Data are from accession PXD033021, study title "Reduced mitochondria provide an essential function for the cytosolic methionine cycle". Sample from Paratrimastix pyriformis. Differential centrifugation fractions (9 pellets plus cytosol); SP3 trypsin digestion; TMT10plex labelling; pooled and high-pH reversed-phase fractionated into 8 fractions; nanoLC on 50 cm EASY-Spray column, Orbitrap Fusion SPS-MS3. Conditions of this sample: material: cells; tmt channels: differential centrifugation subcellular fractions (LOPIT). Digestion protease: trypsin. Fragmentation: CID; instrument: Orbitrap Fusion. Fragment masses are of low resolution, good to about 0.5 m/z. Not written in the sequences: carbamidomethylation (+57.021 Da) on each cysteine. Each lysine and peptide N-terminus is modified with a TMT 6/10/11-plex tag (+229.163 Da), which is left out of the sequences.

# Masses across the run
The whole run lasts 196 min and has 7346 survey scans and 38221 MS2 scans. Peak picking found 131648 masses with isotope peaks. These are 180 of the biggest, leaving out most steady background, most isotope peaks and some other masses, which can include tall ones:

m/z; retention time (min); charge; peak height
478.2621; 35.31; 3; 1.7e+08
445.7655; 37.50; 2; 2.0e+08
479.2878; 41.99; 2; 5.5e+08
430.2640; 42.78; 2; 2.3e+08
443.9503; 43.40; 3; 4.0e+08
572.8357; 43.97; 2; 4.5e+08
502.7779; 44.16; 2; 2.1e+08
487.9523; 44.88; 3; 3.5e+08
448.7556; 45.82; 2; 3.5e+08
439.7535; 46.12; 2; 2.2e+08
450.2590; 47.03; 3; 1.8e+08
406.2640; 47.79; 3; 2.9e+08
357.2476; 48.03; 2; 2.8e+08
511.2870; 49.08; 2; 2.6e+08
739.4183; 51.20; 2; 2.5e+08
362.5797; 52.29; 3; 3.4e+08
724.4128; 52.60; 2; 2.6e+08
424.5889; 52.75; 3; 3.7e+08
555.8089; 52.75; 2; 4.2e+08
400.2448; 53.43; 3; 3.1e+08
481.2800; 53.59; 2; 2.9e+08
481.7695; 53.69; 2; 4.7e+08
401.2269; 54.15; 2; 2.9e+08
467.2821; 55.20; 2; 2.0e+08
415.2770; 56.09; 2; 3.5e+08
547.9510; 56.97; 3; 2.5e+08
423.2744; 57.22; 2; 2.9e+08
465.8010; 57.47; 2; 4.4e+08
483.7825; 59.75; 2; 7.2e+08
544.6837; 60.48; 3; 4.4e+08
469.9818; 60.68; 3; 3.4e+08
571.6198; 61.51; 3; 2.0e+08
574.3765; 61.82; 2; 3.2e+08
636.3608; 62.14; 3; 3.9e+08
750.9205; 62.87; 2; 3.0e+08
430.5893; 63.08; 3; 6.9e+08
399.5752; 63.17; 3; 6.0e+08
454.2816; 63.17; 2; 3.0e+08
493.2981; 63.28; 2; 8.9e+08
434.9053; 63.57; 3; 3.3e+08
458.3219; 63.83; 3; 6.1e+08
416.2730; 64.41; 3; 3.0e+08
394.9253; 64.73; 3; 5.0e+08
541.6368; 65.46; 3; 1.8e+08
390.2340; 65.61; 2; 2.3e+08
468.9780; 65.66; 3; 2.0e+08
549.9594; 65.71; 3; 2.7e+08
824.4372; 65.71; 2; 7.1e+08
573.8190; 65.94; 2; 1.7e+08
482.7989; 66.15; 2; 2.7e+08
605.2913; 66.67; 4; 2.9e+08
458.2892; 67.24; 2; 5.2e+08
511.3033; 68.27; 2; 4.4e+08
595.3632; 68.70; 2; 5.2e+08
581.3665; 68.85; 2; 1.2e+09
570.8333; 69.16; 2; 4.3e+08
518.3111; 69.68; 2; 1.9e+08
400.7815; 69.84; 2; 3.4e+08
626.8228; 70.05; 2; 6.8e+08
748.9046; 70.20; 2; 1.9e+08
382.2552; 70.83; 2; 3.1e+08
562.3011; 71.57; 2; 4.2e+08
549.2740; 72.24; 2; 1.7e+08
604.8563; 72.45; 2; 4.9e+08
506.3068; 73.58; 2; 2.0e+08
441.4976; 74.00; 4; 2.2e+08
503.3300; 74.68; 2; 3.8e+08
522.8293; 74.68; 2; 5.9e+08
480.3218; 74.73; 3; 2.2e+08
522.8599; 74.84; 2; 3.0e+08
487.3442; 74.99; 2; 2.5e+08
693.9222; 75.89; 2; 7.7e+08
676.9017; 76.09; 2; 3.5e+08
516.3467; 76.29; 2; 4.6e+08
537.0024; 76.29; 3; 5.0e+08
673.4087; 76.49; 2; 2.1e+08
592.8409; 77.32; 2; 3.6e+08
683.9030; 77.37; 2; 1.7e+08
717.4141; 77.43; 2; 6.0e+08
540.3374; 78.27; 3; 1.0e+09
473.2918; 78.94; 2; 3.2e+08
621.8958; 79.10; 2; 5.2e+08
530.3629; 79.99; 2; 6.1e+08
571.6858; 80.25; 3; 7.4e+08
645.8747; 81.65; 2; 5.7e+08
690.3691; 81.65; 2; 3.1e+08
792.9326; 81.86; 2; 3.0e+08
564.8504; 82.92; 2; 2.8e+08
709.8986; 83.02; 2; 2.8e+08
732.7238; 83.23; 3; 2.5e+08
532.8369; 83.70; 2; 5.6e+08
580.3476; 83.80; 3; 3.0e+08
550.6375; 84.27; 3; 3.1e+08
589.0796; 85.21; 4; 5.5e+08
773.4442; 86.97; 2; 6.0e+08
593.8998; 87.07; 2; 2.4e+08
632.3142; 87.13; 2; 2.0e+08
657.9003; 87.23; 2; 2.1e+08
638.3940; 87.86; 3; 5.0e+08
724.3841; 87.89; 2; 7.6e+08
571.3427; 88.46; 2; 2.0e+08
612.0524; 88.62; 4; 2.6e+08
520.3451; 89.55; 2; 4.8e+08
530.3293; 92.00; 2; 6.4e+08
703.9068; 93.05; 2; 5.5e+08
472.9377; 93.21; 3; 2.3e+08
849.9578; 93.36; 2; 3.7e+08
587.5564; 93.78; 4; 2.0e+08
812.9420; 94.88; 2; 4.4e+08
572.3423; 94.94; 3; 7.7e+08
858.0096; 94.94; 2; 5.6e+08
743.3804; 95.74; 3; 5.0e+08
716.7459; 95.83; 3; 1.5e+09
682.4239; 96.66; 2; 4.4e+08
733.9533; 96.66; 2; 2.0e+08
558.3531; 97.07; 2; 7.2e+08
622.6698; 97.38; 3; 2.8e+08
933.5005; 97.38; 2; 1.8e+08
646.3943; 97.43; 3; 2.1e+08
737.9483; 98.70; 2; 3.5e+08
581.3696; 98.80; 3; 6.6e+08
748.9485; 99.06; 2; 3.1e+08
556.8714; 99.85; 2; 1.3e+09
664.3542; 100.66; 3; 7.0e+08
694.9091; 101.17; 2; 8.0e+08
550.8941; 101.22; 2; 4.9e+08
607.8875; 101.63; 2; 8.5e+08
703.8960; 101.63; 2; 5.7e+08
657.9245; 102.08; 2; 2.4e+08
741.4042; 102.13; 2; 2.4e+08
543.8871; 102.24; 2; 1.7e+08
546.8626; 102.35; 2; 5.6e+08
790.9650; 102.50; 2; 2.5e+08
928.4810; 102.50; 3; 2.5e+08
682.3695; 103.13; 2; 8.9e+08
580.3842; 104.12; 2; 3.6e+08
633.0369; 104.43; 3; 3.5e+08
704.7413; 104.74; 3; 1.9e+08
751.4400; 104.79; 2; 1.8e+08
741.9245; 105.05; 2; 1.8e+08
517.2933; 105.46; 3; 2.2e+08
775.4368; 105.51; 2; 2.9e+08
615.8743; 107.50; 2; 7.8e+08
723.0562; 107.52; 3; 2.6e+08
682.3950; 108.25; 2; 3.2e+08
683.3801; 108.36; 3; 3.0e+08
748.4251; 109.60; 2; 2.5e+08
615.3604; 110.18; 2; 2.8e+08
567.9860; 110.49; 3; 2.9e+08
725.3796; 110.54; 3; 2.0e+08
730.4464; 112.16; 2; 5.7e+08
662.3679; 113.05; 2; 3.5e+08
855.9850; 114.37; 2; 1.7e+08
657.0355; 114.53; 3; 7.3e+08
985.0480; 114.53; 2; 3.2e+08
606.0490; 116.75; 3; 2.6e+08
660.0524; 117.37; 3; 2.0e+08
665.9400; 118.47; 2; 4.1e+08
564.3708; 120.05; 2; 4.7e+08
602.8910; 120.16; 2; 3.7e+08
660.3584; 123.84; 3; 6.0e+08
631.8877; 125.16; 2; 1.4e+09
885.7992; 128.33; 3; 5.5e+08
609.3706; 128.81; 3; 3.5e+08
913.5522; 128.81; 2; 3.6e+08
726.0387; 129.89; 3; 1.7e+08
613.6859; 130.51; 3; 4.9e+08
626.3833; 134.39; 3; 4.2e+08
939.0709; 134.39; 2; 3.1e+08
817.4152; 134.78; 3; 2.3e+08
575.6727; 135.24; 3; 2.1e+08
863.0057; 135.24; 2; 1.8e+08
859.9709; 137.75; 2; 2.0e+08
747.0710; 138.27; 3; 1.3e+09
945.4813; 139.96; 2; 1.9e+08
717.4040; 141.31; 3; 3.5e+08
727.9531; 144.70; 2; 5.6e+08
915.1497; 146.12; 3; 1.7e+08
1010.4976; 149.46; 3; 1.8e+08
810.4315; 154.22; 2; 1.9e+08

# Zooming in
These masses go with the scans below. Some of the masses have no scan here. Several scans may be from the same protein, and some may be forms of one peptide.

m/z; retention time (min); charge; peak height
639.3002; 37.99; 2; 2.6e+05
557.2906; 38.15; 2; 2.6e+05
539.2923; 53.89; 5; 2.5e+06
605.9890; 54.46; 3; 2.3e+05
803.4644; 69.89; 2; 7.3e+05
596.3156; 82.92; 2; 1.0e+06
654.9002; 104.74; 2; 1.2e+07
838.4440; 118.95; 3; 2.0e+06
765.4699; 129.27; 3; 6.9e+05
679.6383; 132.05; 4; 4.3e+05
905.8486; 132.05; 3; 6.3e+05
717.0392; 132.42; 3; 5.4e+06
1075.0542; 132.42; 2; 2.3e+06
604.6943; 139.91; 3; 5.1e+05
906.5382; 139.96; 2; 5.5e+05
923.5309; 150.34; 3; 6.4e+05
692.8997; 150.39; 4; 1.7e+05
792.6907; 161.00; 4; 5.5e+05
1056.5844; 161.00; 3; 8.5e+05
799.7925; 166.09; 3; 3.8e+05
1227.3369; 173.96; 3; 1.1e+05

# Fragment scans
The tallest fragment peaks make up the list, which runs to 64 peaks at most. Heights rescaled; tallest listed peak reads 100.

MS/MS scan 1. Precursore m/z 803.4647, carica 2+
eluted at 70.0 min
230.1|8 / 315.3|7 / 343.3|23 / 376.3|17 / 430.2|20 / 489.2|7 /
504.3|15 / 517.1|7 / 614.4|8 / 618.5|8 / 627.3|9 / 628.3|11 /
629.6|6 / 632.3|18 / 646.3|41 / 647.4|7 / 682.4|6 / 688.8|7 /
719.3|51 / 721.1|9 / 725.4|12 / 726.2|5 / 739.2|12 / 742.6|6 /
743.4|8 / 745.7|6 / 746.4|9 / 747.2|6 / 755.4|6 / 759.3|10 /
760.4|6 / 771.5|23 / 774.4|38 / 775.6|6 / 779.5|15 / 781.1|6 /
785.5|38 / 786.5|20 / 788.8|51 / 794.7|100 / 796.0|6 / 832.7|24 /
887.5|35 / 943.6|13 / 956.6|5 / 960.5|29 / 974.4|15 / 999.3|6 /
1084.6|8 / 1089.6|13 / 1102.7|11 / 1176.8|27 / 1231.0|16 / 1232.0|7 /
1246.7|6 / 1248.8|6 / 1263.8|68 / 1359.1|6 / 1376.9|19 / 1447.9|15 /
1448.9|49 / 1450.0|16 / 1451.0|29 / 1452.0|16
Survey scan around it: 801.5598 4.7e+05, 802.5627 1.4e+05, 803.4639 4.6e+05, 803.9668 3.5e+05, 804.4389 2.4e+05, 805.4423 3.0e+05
Ions assigned:
376.3  y1 +K
504.3  y2 +Q
632.3  y3 +Q
719.3  y4 +S
832.7  y5 +L
960.5  y6 +Q
1089.6  y7 +E
1176.8  y8 +S
1263.8  y9 +S
343.3  b1 +L
430.2  b2 +S
517.1  b3 +S
646.3  b4 +E
774.4  b5 +Q
887.5  b6 +L
974.4  b7 +S
1102.7  b8 +Q
614.4  y3-H2O
943.6  y6-NH3
1246.7  y9-NH3
628.3  b4-H2O
956.6  b7-H2O
1084.6  b8-H2O
315.3  a1
489.2  a3
618.5  a4
746.4  a5
794.7  parent-H2O²⁺
647.4  b4 13C
775.6  b5 13C
Likeliest peptide: LSSEQLSQQK (prob. 99%)

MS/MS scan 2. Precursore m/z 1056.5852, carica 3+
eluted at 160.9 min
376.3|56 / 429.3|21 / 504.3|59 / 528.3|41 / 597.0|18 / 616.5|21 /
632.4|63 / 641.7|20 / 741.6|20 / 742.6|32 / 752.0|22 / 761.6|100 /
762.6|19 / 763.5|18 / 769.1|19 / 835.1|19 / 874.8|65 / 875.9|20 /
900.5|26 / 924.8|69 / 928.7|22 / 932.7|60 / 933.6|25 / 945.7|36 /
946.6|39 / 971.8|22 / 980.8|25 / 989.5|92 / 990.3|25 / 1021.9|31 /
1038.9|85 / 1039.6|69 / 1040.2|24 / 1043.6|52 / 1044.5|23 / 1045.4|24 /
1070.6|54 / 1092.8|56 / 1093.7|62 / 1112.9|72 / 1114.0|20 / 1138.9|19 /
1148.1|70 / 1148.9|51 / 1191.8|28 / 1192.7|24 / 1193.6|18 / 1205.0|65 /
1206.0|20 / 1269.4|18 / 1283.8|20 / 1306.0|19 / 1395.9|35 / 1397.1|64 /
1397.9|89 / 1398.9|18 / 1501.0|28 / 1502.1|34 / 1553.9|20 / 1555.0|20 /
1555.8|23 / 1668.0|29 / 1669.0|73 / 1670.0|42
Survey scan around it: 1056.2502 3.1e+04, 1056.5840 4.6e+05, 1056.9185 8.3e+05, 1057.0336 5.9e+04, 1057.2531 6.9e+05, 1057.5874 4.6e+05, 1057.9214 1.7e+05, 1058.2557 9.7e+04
Ions assigned:
376.3  y1 +K
504.3  y2 +Q
632.4  y3 +Q
761.6  y4 +E
874.8  y5 +I
945.7  y6 +A
1092.8  y7 +F
1191.8  y8 +V
1501.0  y11 +PVI
429.3  b2 +AQ
528.3  b3 +V
1395.9  b11
1553.9  b13 +SA
932.7  b16²⁺ +NPV
989.5  b17²⁺ +I
1038.9  b18²⁺ +V
1148.1  b20²⁺ +FA
1397.1  b24²⁺
928.7  y6-NH3
1138.9  b20-H2O²⁺
1668.0  b14 or y13-H2O
762.6  y4 13C
875.9  y5 13C
1192.7  y8 13C
1555.0  b13 13C
Likeliest peptide: AQVPNLAEDDLSANPVIVFAIEQQK (prob. 99%)

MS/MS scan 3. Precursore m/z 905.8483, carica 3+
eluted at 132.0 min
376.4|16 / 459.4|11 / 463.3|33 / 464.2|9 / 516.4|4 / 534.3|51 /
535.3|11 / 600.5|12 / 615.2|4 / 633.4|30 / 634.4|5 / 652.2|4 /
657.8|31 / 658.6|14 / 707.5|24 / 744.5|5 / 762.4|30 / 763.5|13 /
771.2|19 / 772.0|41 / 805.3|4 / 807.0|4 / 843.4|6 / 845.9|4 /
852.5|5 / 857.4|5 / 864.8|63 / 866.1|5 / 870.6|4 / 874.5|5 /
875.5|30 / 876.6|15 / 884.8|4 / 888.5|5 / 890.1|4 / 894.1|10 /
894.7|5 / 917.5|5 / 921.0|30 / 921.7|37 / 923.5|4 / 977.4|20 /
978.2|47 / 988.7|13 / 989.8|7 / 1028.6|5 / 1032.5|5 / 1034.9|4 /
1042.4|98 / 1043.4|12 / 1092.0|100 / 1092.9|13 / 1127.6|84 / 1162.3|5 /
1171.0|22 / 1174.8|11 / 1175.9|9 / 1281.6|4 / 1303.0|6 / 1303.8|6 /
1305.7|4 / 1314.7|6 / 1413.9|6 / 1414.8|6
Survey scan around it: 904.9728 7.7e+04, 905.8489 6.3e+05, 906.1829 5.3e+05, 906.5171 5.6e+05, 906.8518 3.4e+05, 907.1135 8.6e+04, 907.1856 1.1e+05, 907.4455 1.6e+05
Ions assigned:
376.4  y1 +K
463.3  y2 +S
534.3  y3 +A
633.4  y4 +V
762.4  y5 +E
875.5  y6 +L
988.7  y7 +L
1174.8  y8 +W
652.2  y9²⁺ +Q
843.4  y13²⁺
917.5  b5
459.4  b5²⁺
600.5  b8²⁺ +NPA
1314.7  b9 +D
657.8  b9²⁺
707.5  b10²⁺ +V
771.2  b11²⁺ +Q
864.8  b12²⁺ +W
921.0  b13²⁺ +L
1042.4  b15²⁺ +LE
1092.0  b16²⁺ +V
1127.6  b17²⁺ +A
1171.0  b18²⁺ +S
744.5  y5-H2O
464.2  y2 13C
535.3  y3 13C
634.4  y4 13C
763.5  y5 13C
876.6  y6 13C
989.8  y7 13C
1175.9  y8 13C
Likeliest peptide: KASGDNPADVQWLLEVASK (prob. 99%)

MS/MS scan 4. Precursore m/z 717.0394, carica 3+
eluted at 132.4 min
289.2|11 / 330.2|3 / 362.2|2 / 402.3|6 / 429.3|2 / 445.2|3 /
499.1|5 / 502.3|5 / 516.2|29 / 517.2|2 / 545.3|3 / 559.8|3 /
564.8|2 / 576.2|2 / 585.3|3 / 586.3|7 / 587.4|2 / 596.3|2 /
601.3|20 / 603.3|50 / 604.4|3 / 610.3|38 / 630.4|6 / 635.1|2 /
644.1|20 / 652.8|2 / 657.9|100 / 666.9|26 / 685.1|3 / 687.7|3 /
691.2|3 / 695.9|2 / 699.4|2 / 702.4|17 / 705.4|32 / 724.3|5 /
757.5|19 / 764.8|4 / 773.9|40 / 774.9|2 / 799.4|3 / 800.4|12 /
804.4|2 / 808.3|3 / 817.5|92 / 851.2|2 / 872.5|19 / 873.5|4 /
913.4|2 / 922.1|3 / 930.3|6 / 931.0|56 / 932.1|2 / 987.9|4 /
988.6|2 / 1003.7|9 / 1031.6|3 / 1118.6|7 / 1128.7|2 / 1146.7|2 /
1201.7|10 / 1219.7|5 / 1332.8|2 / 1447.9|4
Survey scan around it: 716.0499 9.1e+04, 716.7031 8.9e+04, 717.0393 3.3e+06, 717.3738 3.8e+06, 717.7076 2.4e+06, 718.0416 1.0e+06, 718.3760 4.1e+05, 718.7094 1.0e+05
Ions assigned:
289.2  y2 +NR
603.3  y5 +SNL
702.4  y6 +V
1031.6  y9 +TID
1146.7  y10 +D
545.3  b3 +TVD
757.5  b5 +VI
872.5  b6 +D
1003.7  b7 +M
1118.6  b8 +D
559.8  b8²⁺
1219.7  b9 +T
610.3  b9²⁺
1332.8  b10 +I
666.9  b10²⁺
1447.9  b11 +D
724.3  b11²⁺
773.9  b12²⁺ +V
931.0  b15²⁺ +SNL
987.9  b16²⁺ +N
585.3  y5-H2O
586.3  y5-NH3
799.4  y7-H2O
800.4  y7-NH3
913.4  y8-NH3
630.4  y11-H2O²⁺
601.3  b9-H2O²⁺
657.9  b10-H2O²⁺
764.8  b12-H2O²⁺
922.1  b15-H2O²⁺
516.2  y4 or y9²⁺
817.5  b13²⁺ or y7
587.4  y5-NH3 13C
604.4  y5 13C
873.5  b6 13C
Likeliest peptide: TVDVIDMDTIDVSNLNR (prob. 99%)

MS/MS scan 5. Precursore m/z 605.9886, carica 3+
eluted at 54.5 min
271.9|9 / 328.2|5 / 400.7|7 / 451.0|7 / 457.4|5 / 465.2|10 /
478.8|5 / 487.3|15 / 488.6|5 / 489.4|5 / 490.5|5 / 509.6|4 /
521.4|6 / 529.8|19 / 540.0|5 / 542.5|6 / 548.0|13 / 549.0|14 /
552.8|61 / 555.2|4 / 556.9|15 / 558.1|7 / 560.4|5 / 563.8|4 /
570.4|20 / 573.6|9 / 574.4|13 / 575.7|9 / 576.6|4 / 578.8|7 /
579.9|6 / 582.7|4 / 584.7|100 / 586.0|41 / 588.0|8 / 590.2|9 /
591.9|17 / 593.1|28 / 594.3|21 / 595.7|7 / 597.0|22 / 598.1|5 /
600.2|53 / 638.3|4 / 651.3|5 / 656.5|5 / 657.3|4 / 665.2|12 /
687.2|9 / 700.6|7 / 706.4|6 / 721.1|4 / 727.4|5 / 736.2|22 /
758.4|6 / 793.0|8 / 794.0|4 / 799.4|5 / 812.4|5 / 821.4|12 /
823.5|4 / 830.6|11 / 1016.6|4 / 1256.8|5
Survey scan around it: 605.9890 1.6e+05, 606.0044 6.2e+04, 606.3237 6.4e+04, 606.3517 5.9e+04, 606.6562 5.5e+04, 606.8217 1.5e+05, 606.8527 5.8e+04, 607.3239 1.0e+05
Ions assigned:
487.3  y5
687.2  y7 +AE
758.4  y8 +A
1016.6  y10 +EE
573.6  y11²⁺ +E
271.9  b2²⁺ +RR
465.2  b5²⁺ +EEE
529.8  b6²⁺ +E
665.2  b9²⁺ +AAE
736.2  b11²⁺ +AA
793.0  b12²⁺ +L
821.4  b13²⁺ +G
548.0  b13³⁺
328.2  y3-NH3
591.9  b8-H2O²⁺
600.2  parent-H2O³⁺
Likeliest peptide: RREEEEAAEAALGR (prob. 99%)

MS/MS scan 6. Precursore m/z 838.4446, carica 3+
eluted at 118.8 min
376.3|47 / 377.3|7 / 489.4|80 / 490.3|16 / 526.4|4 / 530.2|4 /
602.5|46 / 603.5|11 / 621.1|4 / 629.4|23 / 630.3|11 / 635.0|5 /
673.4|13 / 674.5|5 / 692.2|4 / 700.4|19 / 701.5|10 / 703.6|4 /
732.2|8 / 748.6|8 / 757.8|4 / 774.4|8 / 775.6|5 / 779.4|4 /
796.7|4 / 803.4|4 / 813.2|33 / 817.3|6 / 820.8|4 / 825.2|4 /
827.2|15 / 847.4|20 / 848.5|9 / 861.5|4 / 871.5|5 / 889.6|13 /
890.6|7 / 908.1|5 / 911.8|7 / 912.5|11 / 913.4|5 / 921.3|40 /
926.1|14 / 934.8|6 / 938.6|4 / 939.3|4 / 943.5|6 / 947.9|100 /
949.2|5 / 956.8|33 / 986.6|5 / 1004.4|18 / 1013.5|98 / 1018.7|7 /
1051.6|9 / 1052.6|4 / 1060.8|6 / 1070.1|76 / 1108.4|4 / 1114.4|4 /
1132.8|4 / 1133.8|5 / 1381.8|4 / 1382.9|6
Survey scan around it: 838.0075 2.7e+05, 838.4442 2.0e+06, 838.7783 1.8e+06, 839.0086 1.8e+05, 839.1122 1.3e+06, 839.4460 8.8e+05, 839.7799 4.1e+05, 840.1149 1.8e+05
Ions assigned:
376.3  y1 +K
489.4  y2 +L
602.5  y3 +I
673.4  y4 +A
889.6  y6 +DT
1018.7  y7 +E
1132.8  y8 +N
703.6  y10²⁺ +CL
732.2  y11²⁺ +G
530.2  b3 +AQT
629.4  b4 +V
700.4  b5 +A
847.4  b6 +F
1051.6  b8 +GM(ox)
635.0  b10²⁺ +GC
1381.8  b11 +L
748.6  b12²⁺ +N
813.2  b13²⁺ +E
921.3  b15²⁺ +DT
956.8  b16²⁺ +A
871.5  y6-H2O
861.5  b14-H2O²⁺
377.3  y1 13C
490.3  y2 13C
603.5  y3 13C
630.3  b4 13C
674.5  y4 13C
701.5  b5 13C
848.5  b6 13C
890.6  y6 13C
1052.6  b8 13C
Likeliest peptide: AQTVAFGM(ox)GCLNEDTAILK (prob. 99%)

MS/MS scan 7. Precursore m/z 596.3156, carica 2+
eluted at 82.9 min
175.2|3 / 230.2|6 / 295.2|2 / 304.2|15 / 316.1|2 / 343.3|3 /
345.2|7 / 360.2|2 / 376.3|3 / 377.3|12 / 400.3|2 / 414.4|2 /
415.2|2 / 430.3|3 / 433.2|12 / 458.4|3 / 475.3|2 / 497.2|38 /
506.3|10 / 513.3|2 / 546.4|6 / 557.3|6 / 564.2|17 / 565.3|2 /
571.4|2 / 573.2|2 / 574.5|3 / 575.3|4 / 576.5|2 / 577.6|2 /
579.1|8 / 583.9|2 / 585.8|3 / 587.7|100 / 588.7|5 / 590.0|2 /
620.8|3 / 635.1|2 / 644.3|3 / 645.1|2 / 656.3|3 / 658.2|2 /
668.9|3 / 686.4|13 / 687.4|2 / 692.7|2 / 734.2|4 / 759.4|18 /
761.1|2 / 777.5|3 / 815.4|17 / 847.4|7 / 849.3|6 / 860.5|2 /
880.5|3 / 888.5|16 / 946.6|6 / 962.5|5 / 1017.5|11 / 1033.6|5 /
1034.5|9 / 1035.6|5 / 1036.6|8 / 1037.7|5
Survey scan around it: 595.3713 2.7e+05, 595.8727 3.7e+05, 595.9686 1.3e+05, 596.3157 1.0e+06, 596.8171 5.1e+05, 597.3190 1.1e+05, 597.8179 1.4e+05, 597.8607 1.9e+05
Ions assigned:
175.2  y1 +R
377.3  y3 +MA
506.3  y4 +E
847.4  y7 +IVE
345.2  b1 +D
458.4  b2 +I
557.3  b3 +V
686.4  b4 +E
815.4  b5 +E
946.6  b6 +M
1017.5  b7 +A
360.2  y3-NH3
430.3  a2
587.7  parent-H2O²⁺
687.4  b4 13C
Likeliest peptide: DIVEEMAR (prob. 99%)

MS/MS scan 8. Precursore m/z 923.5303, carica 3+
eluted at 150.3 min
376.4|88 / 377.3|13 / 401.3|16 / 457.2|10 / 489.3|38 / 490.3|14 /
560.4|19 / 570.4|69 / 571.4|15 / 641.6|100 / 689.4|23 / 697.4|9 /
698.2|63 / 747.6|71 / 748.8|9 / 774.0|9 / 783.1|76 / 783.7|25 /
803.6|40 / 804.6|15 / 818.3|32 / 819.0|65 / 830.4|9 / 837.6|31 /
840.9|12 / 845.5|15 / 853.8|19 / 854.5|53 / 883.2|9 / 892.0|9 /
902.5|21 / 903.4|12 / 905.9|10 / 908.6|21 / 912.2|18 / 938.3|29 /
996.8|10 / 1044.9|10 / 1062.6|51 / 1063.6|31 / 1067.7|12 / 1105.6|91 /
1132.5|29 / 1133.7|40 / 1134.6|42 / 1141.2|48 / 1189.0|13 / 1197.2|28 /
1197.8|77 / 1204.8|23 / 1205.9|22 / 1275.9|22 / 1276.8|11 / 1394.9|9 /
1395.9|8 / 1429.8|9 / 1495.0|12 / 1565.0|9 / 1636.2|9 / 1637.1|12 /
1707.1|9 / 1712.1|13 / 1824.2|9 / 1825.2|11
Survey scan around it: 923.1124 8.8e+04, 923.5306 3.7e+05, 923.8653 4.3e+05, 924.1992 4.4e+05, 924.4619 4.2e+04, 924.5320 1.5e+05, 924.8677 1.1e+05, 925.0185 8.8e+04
Ions assigned:
376.4  y1 +K
489.3  y2 +L
560.4  y3 +A
689.4  y4 +E
803.6  y5 +N
902.5  y6 +V
1062.6  y7 +C
1133.7  y8 +A
1275.9  y10 +AA
457.2  b2 +NI
570.4  b3 +I
837.6  b6 +PAV
908.6  b7 +A
641.6  b11²⁺
1394.9  b12 +I
698.2  b12²⁺
747.6  b13²⁺ +V
1565.0  b14 +A
783.1  b14²⁺
818.3  b15²⁺ +A
1707.1  b16 +A
1197.2  b22²⁺
774.0  b14-H2O²⁺
1204.8  y9 or y22-NH3²⁺
377.3  y1 13C
490.3  y2 13C
571.4  b3 13C
804.6  y5 13C
903.4  y6 13C
1063.6  y7 13C
1276.8  y10 13C
1395.9  b12 13C
Likeliest peptide: NIIPAVASTNAIVAAACVNEALK (prob. 99%)

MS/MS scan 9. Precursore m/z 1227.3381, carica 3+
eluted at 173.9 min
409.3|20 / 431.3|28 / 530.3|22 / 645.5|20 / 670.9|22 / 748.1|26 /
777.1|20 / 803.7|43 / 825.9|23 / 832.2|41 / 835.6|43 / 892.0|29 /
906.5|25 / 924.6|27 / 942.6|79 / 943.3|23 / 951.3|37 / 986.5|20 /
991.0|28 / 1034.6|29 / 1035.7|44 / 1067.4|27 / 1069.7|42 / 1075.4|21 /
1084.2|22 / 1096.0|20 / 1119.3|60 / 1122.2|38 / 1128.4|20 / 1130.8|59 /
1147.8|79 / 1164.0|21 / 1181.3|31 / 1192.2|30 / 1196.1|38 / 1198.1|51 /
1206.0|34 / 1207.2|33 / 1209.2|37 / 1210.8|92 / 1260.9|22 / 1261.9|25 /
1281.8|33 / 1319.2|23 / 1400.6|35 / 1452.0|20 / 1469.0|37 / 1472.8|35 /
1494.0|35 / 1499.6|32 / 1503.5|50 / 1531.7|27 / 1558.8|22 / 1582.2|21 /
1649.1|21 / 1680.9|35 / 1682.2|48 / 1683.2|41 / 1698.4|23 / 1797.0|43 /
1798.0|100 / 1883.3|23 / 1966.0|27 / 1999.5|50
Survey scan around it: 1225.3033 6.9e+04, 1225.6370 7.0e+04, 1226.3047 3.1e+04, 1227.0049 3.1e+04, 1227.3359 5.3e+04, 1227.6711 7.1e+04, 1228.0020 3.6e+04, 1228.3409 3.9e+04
Ions assigned:
431.3  y4
530.3  y5 +V
906.5  y8 +QTF
1034.6  y9 +Q
1147.8  y10 +L
1260.9  y11 +L
942.6  y17²⁺
1999.5  y18 +D
825.9  b6
1281.8  b10
1682.2  b14
1797.0  b15 +D
1210.8  b21²⁺
1452.0  b25²⁺
1680.9  b29-H2O²⁺
1683.2  b14 13C
Likeliest peptide: TGQPVLIEDVGETIDPQLN(deam)GLLLQQTFVQAGR (prob. 55%) / TGQPVLIEDVGETIDPQLNGLLLQQTFVQAGR at M+1 (prob. 30%)
A deamidated peptide is hard to tell from a heavier isotope of the unmodified one.

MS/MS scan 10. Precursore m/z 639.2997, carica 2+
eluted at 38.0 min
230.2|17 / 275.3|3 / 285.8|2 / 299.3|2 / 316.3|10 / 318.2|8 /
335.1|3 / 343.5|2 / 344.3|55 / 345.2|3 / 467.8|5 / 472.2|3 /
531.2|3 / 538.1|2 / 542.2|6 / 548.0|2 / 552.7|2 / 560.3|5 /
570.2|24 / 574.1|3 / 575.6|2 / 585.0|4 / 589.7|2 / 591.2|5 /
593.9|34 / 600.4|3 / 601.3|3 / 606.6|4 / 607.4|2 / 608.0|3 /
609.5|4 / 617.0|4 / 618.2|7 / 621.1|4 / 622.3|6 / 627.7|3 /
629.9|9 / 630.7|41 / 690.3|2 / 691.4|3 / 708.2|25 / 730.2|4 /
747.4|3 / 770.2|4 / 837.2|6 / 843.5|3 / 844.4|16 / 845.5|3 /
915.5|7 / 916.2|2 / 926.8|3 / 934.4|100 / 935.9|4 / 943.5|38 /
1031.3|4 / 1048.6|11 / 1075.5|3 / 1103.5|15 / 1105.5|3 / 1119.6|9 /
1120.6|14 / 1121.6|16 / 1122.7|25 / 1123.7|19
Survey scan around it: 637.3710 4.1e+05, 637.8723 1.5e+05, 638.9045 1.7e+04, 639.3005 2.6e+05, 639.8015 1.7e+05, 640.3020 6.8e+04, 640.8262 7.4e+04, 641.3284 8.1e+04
Ions assigned:
335.1  y2 +CR
708.2  y5 +CNV
837.2  y6 +E
934.4  y7 +P
344.3  b1 +N
570.2  b3 +PE
844.4  b5 +CN
943.5  b6 +V
1103.5  b7 +C
318.2  y2-NH3
531.2  y4-NH3
316.3  a1
542.2  a3
915.5  a6
630.7  parent-H2O²⁺
845.5  b5 13C
Likeliest peptide: NPECNVCR (prob. 99%)

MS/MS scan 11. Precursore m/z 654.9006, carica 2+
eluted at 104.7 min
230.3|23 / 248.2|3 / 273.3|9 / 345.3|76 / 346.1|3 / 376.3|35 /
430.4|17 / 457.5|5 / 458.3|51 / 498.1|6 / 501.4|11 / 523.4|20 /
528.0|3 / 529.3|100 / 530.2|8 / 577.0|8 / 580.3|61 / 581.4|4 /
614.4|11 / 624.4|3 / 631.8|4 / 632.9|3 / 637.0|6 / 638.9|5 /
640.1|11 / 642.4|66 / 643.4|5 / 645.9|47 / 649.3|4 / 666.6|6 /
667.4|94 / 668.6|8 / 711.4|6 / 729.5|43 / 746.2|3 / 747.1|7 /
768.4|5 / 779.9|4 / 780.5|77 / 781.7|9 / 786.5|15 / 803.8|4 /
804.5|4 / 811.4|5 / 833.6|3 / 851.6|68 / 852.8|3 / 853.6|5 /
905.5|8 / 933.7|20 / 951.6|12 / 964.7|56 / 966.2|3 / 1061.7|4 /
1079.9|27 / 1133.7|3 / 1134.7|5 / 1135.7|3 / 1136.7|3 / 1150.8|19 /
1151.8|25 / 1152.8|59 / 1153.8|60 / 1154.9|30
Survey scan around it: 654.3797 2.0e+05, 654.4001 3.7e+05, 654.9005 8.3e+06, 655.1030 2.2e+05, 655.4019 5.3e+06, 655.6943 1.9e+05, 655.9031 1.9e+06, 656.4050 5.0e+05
Ions assigned:
376.3  y1 +K
523.4  y2 +F
580.3  y3 +G
667.4  y4 +S
780.5  y5 +L
851.6  y6 +A
964.7  y7 +L
345.3  b1 +D
458.3  b2 +L
529.3  b3 +A
642.4  b4 +L
729.5  b5 +S
786.5  b6 +G
933.7  b7 +F
833.6  y6-H2O
624.4  b4-H2O
711.4  b5-H2O
768.4  b6-H2O
430.4  a2
501.4  a3
614.4  a4
905.5  a7
645.9  parent-H2O²⁺
530.2  b3 13C
581.4  y3 13C
643.4  b4 13C
781.7  y5 13C
Likeliest peptide: DLALSGFK (prob. 99%)

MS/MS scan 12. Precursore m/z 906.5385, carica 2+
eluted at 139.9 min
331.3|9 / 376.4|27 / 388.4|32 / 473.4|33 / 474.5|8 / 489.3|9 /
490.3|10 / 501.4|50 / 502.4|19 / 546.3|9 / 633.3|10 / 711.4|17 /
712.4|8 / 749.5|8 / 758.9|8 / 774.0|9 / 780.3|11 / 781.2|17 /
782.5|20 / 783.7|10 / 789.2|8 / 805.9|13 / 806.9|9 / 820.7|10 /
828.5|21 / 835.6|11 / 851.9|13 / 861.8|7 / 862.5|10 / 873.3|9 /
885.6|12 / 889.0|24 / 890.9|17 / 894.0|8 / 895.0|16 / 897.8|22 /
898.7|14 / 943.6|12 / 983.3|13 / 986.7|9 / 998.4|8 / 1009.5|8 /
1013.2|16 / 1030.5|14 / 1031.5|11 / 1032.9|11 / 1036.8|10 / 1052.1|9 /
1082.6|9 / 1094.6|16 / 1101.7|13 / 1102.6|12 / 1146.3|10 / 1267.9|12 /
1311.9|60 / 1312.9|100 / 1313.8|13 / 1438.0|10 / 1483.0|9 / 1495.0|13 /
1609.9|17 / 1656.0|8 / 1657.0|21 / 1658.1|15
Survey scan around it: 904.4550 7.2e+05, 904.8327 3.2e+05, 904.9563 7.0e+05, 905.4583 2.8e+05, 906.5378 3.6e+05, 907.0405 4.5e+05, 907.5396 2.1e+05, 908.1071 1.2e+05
Ions assigned:
376.4  y1 +K
489.3  y2 +L
546.3  y3 +G
633.3  y4 +S
780.3  y5 +F
943.6  y6 +Y
1030.5  y7 +S
1101.7  y8 +A
1311.9  y10 +PI
331.3  b1 +T
388.4  b2 +G
501.4  b3 +L
711.4  b5 +PI
782.5  b6 +A
473.4  a3
897.8  parent-H2O²⁺
502.4  b3 13C
712.4  b5 13C
1031.5  y7 13C
Likeliest peptide: TGLPIASYFSGLK (prob. 99%)

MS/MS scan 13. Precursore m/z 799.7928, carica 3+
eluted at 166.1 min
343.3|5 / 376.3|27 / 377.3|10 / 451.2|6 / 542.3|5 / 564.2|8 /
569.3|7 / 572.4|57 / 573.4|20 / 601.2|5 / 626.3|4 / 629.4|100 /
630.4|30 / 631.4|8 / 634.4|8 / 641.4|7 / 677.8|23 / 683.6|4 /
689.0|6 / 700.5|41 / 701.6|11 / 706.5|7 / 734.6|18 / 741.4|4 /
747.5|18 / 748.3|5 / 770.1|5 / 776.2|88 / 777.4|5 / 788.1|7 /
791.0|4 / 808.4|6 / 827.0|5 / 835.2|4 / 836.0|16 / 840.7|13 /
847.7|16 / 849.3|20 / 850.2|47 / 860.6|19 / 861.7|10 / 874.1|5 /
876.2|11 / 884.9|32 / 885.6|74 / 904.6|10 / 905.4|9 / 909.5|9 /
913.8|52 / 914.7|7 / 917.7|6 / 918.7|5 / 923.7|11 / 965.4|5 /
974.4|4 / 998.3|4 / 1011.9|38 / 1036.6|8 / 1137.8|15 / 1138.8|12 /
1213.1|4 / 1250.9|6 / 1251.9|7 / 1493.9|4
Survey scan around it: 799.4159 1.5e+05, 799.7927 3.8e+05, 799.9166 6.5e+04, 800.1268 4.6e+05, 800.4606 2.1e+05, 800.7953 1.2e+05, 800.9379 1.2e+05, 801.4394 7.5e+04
Ions assigned:
376.3  y1 +K
572.4  y3 +PV
629.4  y4 +G
700.5  y5 +A
847.7  y6 +F
904.6  y7 +G
343.3  b1 +I
634.4  b4 +FGS
747.5  b5 +I
860.6  b6 +L
917.7  b7 +G
1137.8  b9 +GY
1493.9  b12 +LDQ
776.2  b13²⁺ +G
849.3  b14²⁺ +F
884.9  b15²⁺ +A
913.8  b16²⁺ +G
1011.9  b18²⁺ +PV
840.7  b14-H2O²⁺
876.2  b15-H2O²⁺
573.4  y3 13C
630.4  y4 13C
701.6  y5 13C
861.7  b6 13C
1138.8  b9 13C
Likeliest peptide: IFGSILGGYLDQGFAGPVK (prob. 99%)

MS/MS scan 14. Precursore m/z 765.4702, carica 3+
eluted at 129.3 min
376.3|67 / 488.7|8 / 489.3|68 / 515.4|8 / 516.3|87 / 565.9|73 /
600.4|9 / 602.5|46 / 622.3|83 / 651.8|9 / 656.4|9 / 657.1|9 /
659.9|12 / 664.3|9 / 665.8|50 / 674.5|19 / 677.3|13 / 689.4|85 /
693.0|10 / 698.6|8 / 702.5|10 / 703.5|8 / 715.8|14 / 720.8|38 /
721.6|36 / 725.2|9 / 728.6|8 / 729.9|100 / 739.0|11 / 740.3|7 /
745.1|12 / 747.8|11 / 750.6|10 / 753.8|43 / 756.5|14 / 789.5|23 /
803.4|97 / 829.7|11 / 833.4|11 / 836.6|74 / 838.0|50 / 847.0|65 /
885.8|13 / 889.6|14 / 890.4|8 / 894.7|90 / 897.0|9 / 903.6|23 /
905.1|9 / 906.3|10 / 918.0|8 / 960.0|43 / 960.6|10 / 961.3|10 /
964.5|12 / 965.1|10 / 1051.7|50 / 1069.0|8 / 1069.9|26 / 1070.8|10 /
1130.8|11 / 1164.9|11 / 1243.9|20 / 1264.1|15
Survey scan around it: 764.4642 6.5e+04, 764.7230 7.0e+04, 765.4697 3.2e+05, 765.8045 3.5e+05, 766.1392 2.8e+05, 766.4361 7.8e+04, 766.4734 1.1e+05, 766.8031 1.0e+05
Ions assigned:
376.3  y1 +K
489.3  y2 +L
602.5  y3 +L
689.4  y4 +S
836.6  y5 +F
964.5  y6 +Q
1051.7  y7 +S
1164.9  y8 +I
829.7  b3 +KIE
516.3  b5²⁺ +SD
1130.8  b6 +V
565.9  b6²⁺
1243.9  b7 +I
622.3  b7²⁺
665.8  b8²⁺ +S
729.9  b9²⁺ +Q
803.4  b10²⁺ +F
847.0  b11²⁺ +S
903.6  b12²⁺ +L
960.0  b13²⁺ +L
657.1  b8-H2O²⁺
894.7  b12-H2O²⁺
Likeliest peptide: KIESDVISQFSLLK (prob. 99%)

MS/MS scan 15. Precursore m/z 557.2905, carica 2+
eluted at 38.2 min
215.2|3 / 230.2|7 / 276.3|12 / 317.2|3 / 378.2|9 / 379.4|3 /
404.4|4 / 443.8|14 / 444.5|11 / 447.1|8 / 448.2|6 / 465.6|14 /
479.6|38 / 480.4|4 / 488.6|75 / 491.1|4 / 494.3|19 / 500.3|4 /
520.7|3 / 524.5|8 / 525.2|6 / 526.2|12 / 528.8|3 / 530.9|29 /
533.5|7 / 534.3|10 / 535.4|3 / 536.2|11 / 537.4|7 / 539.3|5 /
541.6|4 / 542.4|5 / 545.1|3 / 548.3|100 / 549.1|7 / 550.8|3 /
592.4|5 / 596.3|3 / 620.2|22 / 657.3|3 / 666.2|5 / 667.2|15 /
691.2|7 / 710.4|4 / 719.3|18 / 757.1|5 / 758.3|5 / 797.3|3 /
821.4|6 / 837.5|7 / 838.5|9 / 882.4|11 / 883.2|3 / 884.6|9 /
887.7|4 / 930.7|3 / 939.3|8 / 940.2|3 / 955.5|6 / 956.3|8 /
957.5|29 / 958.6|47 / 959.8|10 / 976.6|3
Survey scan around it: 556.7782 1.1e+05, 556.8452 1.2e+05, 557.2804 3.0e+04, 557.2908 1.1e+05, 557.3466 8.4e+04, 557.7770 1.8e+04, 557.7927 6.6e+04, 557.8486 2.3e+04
Ions assigned:
494.3  y4
710.4  y6 +SE
797.3  y7 +S
317.2  b1 +S
620.2  b4 +SSE
719.3  b5 +V
882.4  b6 +Y
939.3  b7 +G
378.2  y3-NH3
548.3  parent-H2O²⁺
940.2  b7 13C
Likeliest peptide: SSSEVYGR (prob. 99%)

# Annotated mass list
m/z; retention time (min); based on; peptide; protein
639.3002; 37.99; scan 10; NPECNVCR; NEDD8-activating enzyme E1 catalytic subunit (A0ABQ8U9H5)
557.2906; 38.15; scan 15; SSSEVYGR; glycerol kinase (A0ABQ8UWV7)
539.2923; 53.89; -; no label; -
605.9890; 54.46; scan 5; RREEEEAAEAALGR; Dynein heavy chain 6 (A0ABQ8UIG7)
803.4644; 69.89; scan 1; LSSEQLSQQK; Dynein heavy chain 6 (A0ABQ8UIG7)
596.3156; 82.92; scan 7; DIVEEMAR; Dynein heavy chain 6 (A0ABQ8UIG7)
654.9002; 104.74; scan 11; DLALSGFK; NEDD8-activating enzyme E1 catalytic subunit (A0ABQ8U9H5)
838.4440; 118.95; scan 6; AQTVAFGM(ox)GCLNEDTAILK; P protein (A0ABQ8UK75)
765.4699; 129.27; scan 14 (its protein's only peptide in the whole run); KIESDVISQFSLLK; Trafficking protein particle complex subunit 11 (A0ABQ8UGJ9) (rests on one peptide)
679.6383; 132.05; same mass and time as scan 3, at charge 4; KASGDNPADVQWLLEVASK; NEDD8-activating enzyme E1 catalytic subunit (A0ABQ8U9H5)
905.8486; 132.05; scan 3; KASGDNPADVQWLLEVASK; NEDD8-activating enzyme E1 catalytic subunit (A0ABQ8U9H5)
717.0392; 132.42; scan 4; TVDVIDMDTIDVSNLNR; NEDD8-activating enzyme E1 catalytic subunit (A0ABQ8U9H5)
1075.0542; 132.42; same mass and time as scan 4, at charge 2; TVDVIDMDTIDVSNLNR; NEDD8-activating enzyme E1 catalytic subunit (A0ABQ8U9H5)
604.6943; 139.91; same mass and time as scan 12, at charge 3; TGLPIASYFSGLK; glycerol kinase (A0ABQ8UWV7)
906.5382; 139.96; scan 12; TGLPIASYFSGLK; glycerol kinase (A0ABQ8UWV7)
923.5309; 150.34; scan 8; NIIPAVASTNAIVAAACVNEALK; NEDD8-activating enzyme E1 catalytic subunit (A0ABQ8U9H5)
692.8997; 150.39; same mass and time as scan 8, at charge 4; NIIPAVASTNAIVAAACVNEALK; NEDD8-activating enzyme E1 catalytic subunit (A0ABQ8U9H5)
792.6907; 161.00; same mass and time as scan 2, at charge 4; AQVPNLAEDDLSANPVIVFAIEQQK; P protein (A0ABQ8UK75)
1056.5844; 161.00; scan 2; AQVPNLAEDDLSANPVIVFAIEQQK; P protein (A0ABQ8UK75)
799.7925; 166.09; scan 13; IFGSILGGYLDQGFAGPVK; Dynein heavy chain 6 (A0ABQ8UIG7)
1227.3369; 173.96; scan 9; TGQPVLIEDVGETIDPQLN(deam)GLLLQQTFVQAGR (uncertain); Dynein heavy chain 6 (A0ABQ8UIG7)

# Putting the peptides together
- Scans 1, 5, 7, 9 and 13: 5 peptides of Dynein heavy chain 6 (PAPYR_5075, A0ABQ8UIG7). These scans cover residues 495-508, 1551-1558, 1791-1800, 2416-2434 and 3292-3323 of its 4464 residues.
- Scans 2 and 6: 2 peptides of P protein (PAPYR_6543, A0ABQ8UK75). These scans cover residues 22-40 and 57-81 of its 681 residues.
- Scans 3, 4, 8, 10 and 11: 5 peptides of NEDD8-activating enzyme E1 catalytic subunit (PAPYR_10570, A0ABQ8U9H5). These scans cover residues 61-85, 237-255, 276-298 and 329-336 of its 426 residues.
- Scans 12 and 15: 2 peptides of glycerol kinase (PAPYR_1216, A0ABQ8UWV7). These scans cover residues 129-141 and 223-230 of its 527 residues.